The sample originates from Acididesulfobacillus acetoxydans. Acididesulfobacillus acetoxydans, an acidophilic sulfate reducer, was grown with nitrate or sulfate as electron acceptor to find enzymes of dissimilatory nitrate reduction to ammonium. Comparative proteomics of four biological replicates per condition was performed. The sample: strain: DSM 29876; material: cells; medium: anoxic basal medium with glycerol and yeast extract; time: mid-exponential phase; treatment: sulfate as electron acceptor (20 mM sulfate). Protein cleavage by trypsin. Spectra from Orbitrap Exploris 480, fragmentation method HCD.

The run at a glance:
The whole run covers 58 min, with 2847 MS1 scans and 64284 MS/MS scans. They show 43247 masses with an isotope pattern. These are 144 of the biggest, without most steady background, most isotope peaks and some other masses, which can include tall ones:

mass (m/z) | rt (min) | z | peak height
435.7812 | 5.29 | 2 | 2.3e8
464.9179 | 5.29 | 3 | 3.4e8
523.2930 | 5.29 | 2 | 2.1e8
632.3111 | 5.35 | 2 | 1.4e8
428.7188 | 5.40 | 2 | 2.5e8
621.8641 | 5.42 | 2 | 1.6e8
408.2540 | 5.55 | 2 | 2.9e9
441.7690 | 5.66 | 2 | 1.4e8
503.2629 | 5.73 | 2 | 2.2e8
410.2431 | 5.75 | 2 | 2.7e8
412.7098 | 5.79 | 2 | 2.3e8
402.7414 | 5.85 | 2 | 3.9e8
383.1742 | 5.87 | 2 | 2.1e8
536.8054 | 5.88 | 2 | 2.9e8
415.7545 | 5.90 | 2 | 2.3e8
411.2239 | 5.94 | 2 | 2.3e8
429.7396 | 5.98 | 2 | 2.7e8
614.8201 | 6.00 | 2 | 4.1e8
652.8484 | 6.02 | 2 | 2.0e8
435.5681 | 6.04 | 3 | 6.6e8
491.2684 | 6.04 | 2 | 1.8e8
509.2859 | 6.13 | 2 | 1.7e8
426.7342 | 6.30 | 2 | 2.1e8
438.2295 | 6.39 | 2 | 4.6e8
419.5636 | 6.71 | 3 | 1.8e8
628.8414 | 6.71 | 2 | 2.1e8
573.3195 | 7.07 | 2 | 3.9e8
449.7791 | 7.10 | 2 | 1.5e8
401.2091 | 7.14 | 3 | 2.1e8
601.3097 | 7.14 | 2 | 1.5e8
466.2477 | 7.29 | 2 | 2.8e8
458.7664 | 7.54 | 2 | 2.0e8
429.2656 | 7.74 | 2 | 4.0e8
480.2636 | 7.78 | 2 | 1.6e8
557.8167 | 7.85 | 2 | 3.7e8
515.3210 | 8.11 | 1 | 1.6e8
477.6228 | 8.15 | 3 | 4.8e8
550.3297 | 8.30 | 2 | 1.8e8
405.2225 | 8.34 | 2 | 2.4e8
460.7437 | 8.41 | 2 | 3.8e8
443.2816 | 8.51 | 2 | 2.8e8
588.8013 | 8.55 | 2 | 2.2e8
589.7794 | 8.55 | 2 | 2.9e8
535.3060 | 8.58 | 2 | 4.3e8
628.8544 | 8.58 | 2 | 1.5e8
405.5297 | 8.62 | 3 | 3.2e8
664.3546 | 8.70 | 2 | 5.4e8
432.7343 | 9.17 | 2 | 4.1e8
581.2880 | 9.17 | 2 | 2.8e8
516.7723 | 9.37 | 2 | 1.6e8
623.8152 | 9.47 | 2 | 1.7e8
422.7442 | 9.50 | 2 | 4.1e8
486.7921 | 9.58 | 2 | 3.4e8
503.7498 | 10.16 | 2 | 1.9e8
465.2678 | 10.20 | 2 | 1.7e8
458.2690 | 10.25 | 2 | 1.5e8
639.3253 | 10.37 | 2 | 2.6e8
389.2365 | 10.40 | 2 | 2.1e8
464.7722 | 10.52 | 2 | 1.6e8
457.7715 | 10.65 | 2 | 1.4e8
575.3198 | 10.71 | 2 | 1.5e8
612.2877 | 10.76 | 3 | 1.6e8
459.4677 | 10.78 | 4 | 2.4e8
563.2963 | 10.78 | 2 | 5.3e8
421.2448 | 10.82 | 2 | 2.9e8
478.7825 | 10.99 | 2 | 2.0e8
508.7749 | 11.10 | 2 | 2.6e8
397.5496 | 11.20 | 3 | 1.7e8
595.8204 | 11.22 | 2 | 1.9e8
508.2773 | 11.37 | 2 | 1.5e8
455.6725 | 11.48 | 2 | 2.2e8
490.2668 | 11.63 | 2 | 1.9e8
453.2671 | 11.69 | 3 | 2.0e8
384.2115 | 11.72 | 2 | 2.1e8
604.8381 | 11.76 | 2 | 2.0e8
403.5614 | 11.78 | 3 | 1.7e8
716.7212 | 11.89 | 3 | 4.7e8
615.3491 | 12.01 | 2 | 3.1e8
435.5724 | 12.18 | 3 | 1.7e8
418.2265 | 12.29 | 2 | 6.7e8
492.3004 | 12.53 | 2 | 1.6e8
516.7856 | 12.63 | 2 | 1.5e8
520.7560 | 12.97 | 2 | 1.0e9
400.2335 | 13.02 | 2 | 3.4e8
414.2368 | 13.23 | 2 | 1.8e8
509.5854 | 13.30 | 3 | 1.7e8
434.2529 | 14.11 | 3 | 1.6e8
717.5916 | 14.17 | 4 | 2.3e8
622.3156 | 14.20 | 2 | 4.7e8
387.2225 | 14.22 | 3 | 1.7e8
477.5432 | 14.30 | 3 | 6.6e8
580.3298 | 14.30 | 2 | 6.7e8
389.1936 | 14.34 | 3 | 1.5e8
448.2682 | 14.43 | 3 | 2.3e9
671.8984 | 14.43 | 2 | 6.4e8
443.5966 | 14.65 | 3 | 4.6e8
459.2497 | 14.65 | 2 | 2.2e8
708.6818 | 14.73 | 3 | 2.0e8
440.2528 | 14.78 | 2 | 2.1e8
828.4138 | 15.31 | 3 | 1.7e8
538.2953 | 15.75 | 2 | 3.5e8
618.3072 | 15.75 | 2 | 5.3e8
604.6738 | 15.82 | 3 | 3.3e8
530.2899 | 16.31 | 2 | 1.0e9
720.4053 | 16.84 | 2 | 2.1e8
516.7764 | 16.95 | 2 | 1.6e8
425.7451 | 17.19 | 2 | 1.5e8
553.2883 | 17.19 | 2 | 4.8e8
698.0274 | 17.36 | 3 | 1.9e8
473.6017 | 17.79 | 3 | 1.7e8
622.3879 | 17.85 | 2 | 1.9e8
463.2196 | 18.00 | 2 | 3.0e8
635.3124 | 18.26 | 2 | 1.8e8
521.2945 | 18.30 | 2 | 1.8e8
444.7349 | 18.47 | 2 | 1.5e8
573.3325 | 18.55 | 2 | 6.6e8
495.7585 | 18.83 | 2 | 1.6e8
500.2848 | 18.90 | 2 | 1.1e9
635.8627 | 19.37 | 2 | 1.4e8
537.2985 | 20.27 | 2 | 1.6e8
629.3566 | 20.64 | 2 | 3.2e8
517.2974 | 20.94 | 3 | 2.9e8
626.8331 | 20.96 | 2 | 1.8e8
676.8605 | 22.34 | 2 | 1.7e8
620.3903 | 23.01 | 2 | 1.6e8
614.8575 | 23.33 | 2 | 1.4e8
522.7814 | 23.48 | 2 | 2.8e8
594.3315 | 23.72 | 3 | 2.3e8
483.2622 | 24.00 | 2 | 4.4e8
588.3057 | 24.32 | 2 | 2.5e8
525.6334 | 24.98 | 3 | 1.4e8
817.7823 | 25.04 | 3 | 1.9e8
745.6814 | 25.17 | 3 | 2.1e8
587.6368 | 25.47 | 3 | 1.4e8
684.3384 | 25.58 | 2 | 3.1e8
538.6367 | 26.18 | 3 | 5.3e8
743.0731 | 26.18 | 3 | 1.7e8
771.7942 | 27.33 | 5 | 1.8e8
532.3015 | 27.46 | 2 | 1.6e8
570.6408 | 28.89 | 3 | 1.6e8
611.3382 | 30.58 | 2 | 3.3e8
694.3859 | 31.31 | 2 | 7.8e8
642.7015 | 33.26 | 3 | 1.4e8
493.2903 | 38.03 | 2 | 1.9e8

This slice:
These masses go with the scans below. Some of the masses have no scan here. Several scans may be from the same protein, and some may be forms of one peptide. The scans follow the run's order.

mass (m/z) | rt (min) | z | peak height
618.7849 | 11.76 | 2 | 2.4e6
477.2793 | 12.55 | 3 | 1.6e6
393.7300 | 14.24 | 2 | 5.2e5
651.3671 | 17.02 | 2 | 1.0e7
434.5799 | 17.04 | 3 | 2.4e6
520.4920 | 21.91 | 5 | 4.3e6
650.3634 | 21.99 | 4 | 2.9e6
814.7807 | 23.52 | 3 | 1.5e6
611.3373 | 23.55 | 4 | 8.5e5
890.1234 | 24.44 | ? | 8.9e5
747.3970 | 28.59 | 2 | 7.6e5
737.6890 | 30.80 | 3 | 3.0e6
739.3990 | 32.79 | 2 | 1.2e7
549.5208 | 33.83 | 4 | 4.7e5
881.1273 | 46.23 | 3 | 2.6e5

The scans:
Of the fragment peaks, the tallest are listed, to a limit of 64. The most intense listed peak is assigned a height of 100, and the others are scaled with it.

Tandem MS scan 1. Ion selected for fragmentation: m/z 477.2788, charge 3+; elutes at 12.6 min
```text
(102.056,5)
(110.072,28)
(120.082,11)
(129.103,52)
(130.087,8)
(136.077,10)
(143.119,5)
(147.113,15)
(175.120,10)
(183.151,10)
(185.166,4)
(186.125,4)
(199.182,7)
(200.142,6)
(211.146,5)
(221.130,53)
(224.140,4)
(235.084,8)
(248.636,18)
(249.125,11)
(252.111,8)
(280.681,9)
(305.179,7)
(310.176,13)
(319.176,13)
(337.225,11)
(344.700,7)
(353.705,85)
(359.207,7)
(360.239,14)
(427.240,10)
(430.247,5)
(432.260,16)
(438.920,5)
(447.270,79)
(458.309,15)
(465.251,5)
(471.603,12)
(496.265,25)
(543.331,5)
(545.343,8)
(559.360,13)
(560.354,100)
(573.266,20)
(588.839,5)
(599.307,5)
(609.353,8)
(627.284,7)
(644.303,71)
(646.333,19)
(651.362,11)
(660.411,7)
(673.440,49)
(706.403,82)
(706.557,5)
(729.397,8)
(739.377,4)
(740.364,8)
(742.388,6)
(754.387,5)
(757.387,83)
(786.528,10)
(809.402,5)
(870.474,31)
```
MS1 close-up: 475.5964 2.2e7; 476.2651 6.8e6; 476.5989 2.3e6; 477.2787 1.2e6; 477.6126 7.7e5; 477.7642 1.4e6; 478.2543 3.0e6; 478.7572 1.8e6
Peptide: KGNSGEALLLSGRK
Match probability: 0.99
Labelled peaks: 147.113 y1, 360.239 y3, 447.270 y4, 224.140 y4++, 560.354 y5, 280.681 y5++, 673.440 y6, 337.225 y6++, 786.528 y7, 651.362 y13++, 186.125 b2, 573.266 b6, 644.303 b7, 757.387 b8, 870.474 b9, 129.103 y1-H2O, 130.087 y1-NH3, 430.247 y4-NH3, 543.331 y5-NH3, 627.284 b7-NH3, 739.377 b8-H2O, 740.364 b8-NH3, 729.397 a8, 471.603 prec-NH3+++, 102.056 E immonium
Looks chimeric with: TFPLHSPR (2+), giving 175.120 y1, 249.125 b2, 359.207 y3, 496.265 y4, 609.353 y5, 706.403 y6

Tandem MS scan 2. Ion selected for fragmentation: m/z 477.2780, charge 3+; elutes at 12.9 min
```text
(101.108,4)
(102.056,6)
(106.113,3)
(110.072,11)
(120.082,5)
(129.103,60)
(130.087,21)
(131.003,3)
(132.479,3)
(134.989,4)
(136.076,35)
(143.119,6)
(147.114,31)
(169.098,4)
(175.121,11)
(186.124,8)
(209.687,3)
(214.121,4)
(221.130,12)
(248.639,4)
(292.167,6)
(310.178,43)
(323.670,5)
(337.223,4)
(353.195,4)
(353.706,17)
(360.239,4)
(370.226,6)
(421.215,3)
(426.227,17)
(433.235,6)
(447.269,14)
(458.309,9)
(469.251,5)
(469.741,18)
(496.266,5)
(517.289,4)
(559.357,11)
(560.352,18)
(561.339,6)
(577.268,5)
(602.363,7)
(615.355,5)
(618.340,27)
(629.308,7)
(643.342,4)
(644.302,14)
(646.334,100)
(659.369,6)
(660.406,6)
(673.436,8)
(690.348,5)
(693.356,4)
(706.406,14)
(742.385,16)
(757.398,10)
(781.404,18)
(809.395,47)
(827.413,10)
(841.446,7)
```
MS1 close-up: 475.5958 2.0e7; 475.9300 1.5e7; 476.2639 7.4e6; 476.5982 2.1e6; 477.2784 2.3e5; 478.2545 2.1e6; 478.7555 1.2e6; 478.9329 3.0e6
The same precursor as scan 1 and at about the same time. Recurring here: scan 1's b2, b7, y1, y3, y4, y5, y6 and y6++.
Peptide: KGNSGEALLLSGRK
Match probability: 0.99
Labelled peaks: 147.114 y1, 360.239 y3, 447.269 y4, 560.352 y5, 673.436 y6, 337.223 y6++, 186.124 b2, 644.302 b7, 129.103 y1-H2O, 130.087 y1-NH3, 169.098 b2-NH3, 101.108 a1, 102.056 E immonium

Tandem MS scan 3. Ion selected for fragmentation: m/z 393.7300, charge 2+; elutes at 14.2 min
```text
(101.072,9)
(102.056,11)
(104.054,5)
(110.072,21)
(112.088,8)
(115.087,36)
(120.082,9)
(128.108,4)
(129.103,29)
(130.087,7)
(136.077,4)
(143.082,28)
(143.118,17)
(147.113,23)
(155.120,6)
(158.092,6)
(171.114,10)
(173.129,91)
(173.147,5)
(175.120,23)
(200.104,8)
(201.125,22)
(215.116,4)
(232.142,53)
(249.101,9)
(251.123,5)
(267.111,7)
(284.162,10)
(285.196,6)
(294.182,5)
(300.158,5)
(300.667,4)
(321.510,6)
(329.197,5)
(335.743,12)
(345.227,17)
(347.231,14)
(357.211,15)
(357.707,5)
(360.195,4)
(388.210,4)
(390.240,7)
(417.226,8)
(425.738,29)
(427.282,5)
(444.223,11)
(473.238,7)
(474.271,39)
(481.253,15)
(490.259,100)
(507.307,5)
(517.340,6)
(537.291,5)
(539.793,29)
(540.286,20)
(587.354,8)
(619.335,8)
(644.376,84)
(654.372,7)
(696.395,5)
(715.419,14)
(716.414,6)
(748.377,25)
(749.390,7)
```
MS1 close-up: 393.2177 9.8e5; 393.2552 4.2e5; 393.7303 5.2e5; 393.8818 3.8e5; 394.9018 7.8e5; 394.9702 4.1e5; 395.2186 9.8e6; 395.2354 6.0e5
Peptide: AAGLEIGR
Match probability: 0.99
Labelled peaks: 175.120 y1, 232.142 y2, 345.227 y3, 474.271 y4, 587.354 y5, 294.182 y5++, 644.376 y6, 715.419 y7, 143.082 b2, 200.104 b3, 158.092 y1-NH3, 215.116 y2-NH3, 115.087 a2, 300.158 GLE internal, 102.056 E immonium, 112.088 R-NH3 immonium

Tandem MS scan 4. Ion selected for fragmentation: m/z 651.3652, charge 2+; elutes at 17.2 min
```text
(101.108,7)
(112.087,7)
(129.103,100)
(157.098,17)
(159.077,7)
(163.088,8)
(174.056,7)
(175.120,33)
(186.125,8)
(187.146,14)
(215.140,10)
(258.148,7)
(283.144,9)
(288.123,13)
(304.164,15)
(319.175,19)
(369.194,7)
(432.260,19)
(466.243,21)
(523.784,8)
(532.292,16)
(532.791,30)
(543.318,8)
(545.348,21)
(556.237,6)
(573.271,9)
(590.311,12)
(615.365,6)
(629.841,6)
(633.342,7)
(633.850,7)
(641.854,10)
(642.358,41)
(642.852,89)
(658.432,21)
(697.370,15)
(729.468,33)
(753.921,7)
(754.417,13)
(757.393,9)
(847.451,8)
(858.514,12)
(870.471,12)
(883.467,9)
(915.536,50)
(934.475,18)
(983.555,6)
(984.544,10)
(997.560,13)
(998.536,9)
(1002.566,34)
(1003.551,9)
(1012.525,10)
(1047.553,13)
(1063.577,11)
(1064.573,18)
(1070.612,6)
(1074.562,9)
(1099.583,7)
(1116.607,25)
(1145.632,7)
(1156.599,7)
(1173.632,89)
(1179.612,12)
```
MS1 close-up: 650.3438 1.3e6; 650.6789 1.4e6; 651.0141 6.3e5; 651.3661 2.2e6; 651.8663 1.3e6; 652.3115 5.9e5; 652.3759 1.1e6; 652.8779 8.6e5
Compared with scan 2, this peptide measures about 128.10 Da lighter. The peaks in common include that scan's b2. Shifted by that mass: that scan's y4 to 319.175 (y3 here), y5 to 432.260 (y4 here), y6 to 545.348 (y5 here).
Peptide: KGNSGEALLLSGR
Match probability: 0.99
Labelled peaks: 175.120 y1, 319.175 y3, 432.260 y4, 545.348 y5, 658.432 y6, 729.468 y7, 858.514 y8, 915.536 y9, 1002.566 y10, 1116.607 y11, 1173.632 y12, 186.125 b2, 573.271 b6, 757.393 b8, 870.471 b9, 983.555 b10, 984.544 y10-H2O, 1099.583 y11-NH3, 1156.599 y12-NH3, 283.144 b3-NH3, 369.194 b4-H2O, 556.237 b6-NH3, 101.108 a1, 642.358 prec-H2O++, 642.852 prec-NH3++, 258.148 LSG internal, 112.087 R-NH3 immonium

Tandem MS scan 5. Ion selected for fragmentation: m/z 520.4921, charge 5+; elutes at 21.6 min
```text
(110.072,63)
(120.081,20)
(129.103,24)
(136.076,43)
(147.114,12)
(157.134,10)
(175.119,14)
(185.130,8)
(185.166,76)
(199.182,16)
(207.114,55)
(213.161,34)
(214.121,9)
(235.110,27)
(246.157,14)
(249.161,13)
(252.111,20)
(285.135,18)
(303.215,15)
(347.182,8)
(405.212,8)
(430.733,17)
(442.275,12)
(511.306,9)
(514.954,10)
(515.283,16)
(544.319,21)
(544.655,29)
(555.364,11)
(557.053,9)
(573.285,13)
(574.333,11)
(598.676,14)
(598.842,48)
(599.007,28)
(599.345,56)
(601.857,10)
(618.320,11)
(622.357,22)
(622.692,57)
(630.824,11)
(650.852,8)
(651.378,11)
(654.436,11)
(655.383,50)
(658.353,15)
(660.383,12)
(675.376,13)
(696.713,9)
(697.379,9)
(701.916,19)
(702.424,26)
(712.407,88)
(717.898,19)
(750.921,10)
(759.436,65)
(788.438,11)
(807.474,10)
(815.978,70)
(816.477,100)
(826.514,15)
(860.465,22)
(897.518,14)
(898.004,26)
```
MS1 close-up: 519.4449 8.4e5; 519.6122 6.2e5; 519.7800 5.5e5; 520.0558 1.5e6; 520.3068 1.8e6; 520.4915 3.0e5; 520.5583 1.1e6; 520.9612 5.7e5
Peptide: LLFHPQTGKLYGGQVVGQTGVDKR
Match probability: 0.90
Labelled peaks: 175.119 y1, 303.215 y2, 574.333 y5, 675.376 y6, 860.465 y8, 430.733 y8++, 650.852 y13++, 696.713 y20+++, 511.306 b4, 599.345 b17+++, 658.353 y6-NH3, 199.182 a2, 110.072 H immonium, 120.081 F immonium, 136.076 Y immonium

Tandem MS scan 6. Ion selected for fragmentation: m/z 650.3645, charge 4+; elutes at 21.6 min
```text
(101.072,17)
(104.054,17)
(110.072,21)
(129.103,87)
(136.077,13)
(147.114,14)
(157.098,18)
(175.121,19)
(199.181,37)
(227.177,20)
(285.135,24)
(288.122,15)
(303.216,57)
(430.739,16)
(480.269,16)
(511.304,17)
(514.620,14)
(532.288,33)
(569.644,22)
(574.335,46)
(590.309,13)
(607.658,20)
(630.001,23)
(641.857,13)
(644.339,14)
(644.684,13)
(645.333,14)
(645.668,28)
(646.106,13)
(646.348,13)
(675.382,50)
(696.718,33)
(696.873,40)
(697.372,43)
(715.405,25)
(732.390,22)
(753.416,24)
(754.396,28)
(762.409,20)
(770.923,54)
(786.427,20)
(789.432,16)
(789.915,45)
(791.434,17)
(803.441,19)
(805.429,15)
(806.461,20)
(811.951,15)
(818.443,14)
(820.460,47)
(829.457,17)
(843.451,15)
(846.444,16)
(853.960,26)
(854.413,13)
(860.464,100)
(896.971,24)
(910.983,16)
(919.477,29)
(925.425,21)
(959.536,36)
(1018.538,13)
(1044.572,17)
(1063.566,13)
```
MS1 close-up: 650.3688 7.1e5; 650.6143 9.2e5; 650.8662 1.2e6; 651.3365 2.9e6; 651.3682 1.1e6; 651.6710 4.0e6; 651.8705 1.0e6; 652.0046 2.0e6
The same neutral mass as scan 5, in a different charge state and at about the same time. Recurring here: that scan's b4, y1, y2, y5, y6, y8, y8++ and y20+++.
Peptide: LLFHPQTGKLYGGQVVGQTGVDKR
Match probability: 0.90
Labelled peaks: 175.121 y1, 303.216 y2, 574.335 y5, 675.382 y6, 803.441 y7, 860.464 y8, 430.739 y8++, 959.536 y9, 480.269 y9++, 732.390 y14++, 1044.572 y20++, 696.718 y20+++, 791.434 y22+++, 227.177 b2, 511.304 b4, 770.923 b14++, 820.460 b15++, 786.427 y7-NH3, 843.451 y8-NH3, 641.857 y13-H2O++, 762.409 b14-NH3++, 811.951 b15-NH3++, 199.181 a2, 646.106 prec-NH3++++, 129.103 VG-CO internal, 157.098 VG internal, 285.135 FH internal, 101.072 Q immonium, 110.072 H immonium, 136.077 Y immonium

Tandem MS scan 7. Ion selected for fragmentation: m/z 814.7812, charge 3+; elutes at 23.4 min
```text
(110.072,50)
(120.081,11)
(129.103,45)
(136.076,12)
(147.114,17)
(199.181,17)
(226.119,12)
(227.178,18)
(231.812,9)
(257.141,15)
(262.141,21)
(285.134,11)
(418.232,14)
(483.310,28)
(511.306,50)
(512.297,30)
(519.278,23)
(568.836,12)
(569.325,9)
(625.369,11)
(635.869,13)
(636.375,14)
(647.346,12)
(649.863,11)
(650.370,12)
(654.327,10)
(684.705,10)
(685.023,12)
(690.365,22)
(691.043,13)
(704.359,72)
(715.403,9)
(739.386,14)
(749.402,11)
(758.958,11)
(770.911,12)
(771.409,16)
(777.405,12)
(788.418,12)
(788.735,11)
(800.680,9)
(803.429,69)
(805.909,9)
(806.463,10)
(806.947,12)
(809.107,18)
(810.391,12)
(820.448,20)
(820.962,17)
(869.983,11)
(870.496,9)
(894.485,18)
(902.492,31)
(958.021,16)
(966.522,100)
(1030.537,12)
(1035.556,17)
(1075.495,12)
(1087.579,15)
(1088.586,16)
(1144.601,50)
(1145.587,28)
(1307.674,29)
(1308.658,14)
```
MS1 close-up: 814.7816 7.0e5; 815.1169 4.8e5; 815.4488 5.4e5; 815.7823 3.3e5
Relative to scan 5, this peptide measures about 156.10 Da lighter. Shared peaks include scan 5's b4. Shifted by that mass: that scan's y2 to 147.114 (y1 here), y5 to 418.232 (y4 here), y6 to 519.278 (y5 here), y8 to 704.359 (y7 here).
Peptide: LLFHPQTGKLYGGQVVGQTGVDK
Match probability: 0.99
Labelled peaks: 147.114 y1, 262.141 y2, 418.232 y4, 519.278 y5, 647.346 y6, 704.359 y7, 803.429 y8, 902.492 y9, 1030.537 y10, 1087.579 y11, 1144.601 y12, 1307.674 y13, 654.327 y13++, 966.522 y19++, 690.365 y20+++, 739.386 y21+++, 227.178 b2, 511.306 b4, 894.485 b8, 649.863 b11++, 770.911 b14++, 820.448 b15++, 869.983 b16++, 129.103 y1-H2O, 199.181 a2, 483.310 a4, 809.107 prec-NH3+++, 226.119 PQ internal, 257.141 FH-CO internal, 285.134 FH internal, 625.369 PQTGKL internal, 110.072 H immonium, 120.081 F immonium, 136.076 Y immonium, 650.370 b11++ iso1, 771.409 b14++ iso1, 1088.586 y11 iso1

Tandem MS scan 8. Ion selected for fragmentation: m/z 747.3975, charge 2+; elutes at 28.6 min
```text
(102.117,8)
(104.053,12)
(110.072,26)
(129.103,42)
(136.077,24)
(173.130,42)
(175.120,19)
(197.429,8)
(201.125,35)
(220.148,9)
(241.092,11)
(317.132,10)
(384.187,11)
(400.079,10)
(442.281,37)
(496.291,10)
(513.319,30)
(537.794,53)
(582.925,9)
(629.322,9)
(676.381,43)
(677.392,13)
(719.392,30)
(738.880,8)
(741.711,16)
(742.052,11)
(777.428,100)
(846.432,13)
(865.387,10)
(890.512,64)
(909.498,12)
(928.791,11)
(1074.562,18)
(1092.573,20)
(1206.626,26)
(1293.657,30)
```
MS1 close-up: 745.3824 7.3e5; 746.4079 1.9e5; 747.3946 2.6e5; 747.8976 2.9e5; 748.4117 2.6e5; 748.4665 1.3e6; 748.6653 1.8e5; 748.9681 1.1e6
Peptide: SLSGGW(+15.99)LTYAPVAR
Match probability: 0.90
Labelled peaks: 175.120 y1, 442.281 y4, 513.319 y5, 676.381 y6, 777.428 y7, 890.512 y8, 1092.573 y9, 1206.626 y11, 1293.657 y12, 201.125 b2, 496.291 y5-NH3, 1074.562 y9-H2O, 537.794 y9-H2O++, 384.187 b5-H2O, 173.130 a2, 738.880 prec-NH3++, 136.077 Y immonium

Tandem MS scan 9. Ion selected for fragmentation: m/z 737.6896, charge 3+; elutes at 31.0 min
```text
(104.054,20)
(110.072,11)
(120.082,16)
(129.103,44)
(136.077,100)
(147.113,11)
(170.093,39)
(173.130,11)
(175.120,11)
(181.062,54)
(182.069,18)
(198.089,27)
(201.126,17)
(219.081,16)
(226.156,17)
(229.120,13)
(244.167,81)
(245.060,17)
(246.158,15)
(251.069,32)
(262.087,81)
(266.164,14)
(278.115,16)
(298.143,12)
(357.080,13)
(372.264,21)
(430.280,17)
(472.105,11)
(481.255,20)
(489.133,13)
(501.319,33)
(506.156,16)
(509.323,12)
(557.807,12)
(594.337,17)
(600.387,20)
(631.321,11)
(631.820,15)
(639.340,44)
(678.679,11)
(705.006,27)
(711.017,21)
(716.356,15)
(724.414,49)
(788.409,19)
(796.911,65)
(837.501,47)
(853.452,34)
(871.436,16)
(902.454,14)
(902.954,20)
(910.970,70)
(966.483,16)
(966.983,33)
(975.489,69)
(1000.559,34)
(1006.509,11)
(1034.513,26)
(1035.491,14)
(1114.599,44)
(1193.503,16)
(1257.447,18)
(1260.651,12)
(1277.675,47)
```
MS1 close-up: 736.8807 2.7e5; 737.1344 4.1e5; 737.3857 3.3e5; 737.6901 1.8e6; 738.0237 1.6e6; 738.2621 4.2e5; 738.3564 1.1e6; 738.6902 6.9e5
Peptide: NM(+15.99)EDIDSIYNYINTHKPK
Match probability: 0.99
Labelled peaks: 147.113 y1, 244.167 y2, 372.264 y3, 509.323 y4, 724.414 y6, 837.501 y7, 1000.559 y8, 1114.599 y9, 557.807 y9++, 1277.675 y10, 639.340 y10++, 796.911 y13++, 853.452 y14++, 910.970 y15++, 975.489 y16++, 262.087 b2, 506.156 b4, 129.103 y1-H2O, 226.156 y2-H2O, 1260.651 y10-NH3, 902.454 y15-NH3++, 966.483 y16-H2O++, 966.983 y16-NH3++, 198.089 b2-CH4SO, 245.060 b2-NH3, 489.133 b4-NH3, 716.356 prec-CH4SO+++, 173.130 SI-CO internal, 201.126 SI internal, 229.120 DI internal, 266.164 HK internal, 278.115 YN internal, 481.255 NTHK internal, 104.054 M immonium, 110.072 H immonium, 136.077 Y immonium, 902.954 y15-NH3++ iso1

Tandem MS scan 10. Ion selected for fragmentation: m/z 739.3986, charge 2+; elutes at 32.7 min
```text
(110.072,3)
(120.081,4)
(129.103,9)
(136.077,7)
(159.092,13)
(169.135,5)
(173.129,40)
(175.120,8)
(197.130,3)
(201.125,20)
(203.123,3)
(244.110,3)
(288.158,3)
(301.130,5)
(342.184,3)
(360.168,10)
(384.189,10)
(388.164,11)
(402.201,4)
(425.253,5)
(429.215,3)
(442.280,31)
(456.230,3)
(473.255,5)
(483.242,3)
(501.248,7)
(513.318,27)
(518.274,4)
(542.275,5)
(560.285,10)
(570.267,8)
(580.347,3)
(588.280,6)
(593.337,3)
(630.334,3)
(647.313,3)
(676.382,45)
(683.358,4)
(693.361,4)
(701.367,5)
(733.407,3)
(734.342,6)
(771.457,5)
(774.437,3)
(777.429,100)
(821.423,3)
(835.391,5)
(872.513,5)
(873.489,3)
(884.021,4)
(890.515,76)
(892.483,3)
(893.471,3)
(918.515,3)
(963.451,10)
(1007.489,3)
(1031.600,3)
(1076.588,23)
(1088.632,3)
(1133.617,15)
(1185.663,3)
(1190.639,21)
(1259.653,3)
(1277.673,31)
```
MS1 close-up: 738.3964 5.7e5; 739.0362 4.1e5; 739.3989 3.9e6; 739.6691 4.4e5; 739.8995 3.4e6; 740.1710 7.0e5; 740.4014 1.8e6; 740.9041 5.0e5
Against scan 8, the neutral mass is about 16.00 Da lighter. Recurring here: that scan's b2, y1, y4, y5, y6, y7 and y8. Shifted by that mass: scan 8's y9 to 1076.588, y11 to 1190.639, y12 to 1277.673.
Peptide: SLSGGWLTYAPVAR
Match probability: 0.99
Labelled peaks: 175.120 y1, 442.280 y4, 513.318 y5, 676.382 y6, 777.429 y7, 890.515 y8, 1076.588 y9, 1133.617 y10, 1190.639 y11, 1277.673 y12, 201.125 b2, 288.158 b3, 402.201 b5, 588.280 b6, 701.367 b7, 425.253 y4-NH3, 873.489 y8-NH3, 1259.653 y12-H2O, 630.334 y12-H2O++, 384.189 b5-H2O, 570.267 b6-H2O, 683.358 b7-H2O, 173.129 a2, 560.285 a6, 244.110 GW internal, 301.130 GGW internal, 388.164 SGGW internal, 136.077 Y immonium, 159.092 W immonium
Looks chimeric with: PVTLVKERFPSKVGEVILGATSEQGGTR (4+), giving 197.130 b2, 518.274 y5, 647.313 y6, 835.391 y8, 963.451 y10

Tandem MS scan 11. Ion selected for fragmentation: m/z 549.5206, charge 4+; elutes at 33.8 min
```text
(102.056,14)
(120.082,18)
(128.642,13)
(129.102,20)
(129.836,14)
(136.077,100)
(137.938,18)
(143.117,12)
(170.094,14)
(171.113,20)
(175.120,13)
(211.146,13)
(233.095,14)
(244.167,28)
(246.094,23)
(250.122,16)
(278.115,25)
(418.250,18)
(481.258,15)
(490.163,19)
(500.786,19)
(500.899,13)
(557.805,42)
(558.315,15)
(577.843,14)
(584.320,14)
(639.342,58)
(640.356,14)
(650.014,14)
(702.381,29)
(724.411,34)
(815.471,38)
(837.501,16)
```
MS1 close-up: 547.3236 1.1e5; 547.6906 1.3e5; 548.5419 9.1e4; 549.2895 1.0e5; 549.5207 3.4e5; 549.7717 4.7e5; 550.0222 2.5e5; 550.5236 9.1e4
Relative to scan 9, this peptide measures about 15.99 Da lighter. Shared peaks include that scan's y2, y6, y7, y9++ and y10++. Shifted by that mass: scan 9's b2 to 246.094, b4 to 490.163.
Peptide: NMEDIDSIYNYINTHKPK
Match probability: 0.90
Labelled peaks: 244.167 y2, 724.411 y6, 837.501 y7, 500.786 y8++, 557.805 y9++, 639.342 y10++, 246.094 b2, 490.163 b4, 129.102 y1-H2O, 250.122 YN-CO internal, 278.115 YN internal, 481.258 NTHK internal, 102.056 E immonium, 136.077 Y immonium

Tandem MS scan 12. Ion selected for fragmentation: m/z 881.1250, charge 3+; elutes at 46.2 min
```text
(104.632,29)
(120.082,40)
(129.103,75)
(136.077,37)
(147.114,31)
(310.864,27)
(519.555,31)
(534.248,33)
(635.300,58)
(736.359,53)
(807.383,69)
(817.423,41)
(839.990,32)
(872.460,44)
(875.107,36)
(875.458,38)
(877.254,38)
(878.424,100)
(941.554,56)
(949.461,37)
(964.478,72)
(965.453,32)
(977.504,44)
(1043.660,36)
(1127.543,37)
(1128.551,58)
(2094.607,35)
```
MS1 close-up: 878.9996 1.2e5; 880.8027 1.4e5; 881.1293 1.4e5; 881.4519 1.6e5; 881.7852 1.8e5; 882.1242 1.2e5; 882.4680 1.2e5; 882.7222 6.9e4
Peptide: AYNGTQGTAIVQIFDLAAATTGSNEK
Match probability: 0.90
Labelled peaks: 147.114 y1, 534.248 y5, 635.300 y6, 736.359 y7, 807.383 y8, 878.424 y9, 949.461 y10, 129.103 y1-H2O, 875.107 prec-H2O+++, 120.082 F immonium, 136.077 Y immonium

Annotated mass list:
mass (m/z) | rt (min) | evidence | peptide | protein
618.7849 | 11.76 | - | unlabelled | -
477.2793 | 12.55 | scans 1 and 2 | KGNSGEALLLSGRK | Coenzyme A disulfide reductase (A0A8S0Y3U5)
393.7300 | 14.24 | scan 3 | AAGLEIGR | Coenzyme A disulfide reductase (A0A8S0Y3U5)
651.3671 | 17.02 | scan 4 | KGNSGEALLLSGR | Coenzyme A disulfide reductase (A0A8S0Y3U5)
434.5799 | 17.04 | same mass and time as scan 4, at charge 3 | KGNSGEALLLSGR | Coenzyme A disulfide reductase (A0A8S0Y3U5)
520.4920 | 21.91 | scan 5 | LLFHPQTGKLYGGQVVGQTGVDKR | Coenzyme A disulfide reductase (A0A8S0Y3U5)
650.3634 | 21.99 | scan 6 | LLFHPQTGKLYGGQVVGQTGVDKR | Coenzyme A disulfide reductase (A0A8S0Y3U5)
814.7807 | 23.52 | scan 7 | LLFHPQTGKLYGGQVVGQTGVDK | Coenzyme A disulfide reductase (A0A8S0Y3U5)
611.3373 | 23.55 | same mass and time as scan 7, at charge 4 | LLFHPQTGKLYGGQVVGQTGVDK | Coenzyme A disulfide reductase (A0A8S0Y3U5)
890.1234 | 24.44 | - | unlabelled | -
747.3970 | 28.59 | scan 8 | SLSGGW(+15.99)LTYAPVAR | Coenzyme A disulfide reductase (A0A8S0Y3U5)
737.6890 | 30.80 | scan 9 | NM(+15.99)EDIDSIYNYINTHKPK | Coenzyme A disulfide reductase (A0A8S0Y3U5)
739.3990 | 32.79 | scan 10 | SLSGGWLTYAPVAR | Coenzyme A disulfide reductase (A0A8S0Y3U5)
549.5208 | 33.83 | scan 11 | NMEDIDSIYNYINTHKPK | Coenzyme A disulfide reductase (A0A8S0Y3U5)
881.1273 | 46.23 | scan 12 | AYNGTQGTAIVQIFDLAAATTGSNEK | Coenzyme A disulfide reductase (A0A8S0Y3U5)

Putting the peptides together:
- Scans 1, 2, 3, 4, 5, 6, 7, 8, 9, 10, 11 and 12: 8 peptides of Coenzyme A disulfide reductase (DEACI_2816, A0A8S0Y3U5). These scans cover residues 136-153, 222-235, 256-263, 323-348, 381-404 and 537-550 of its 561 residues.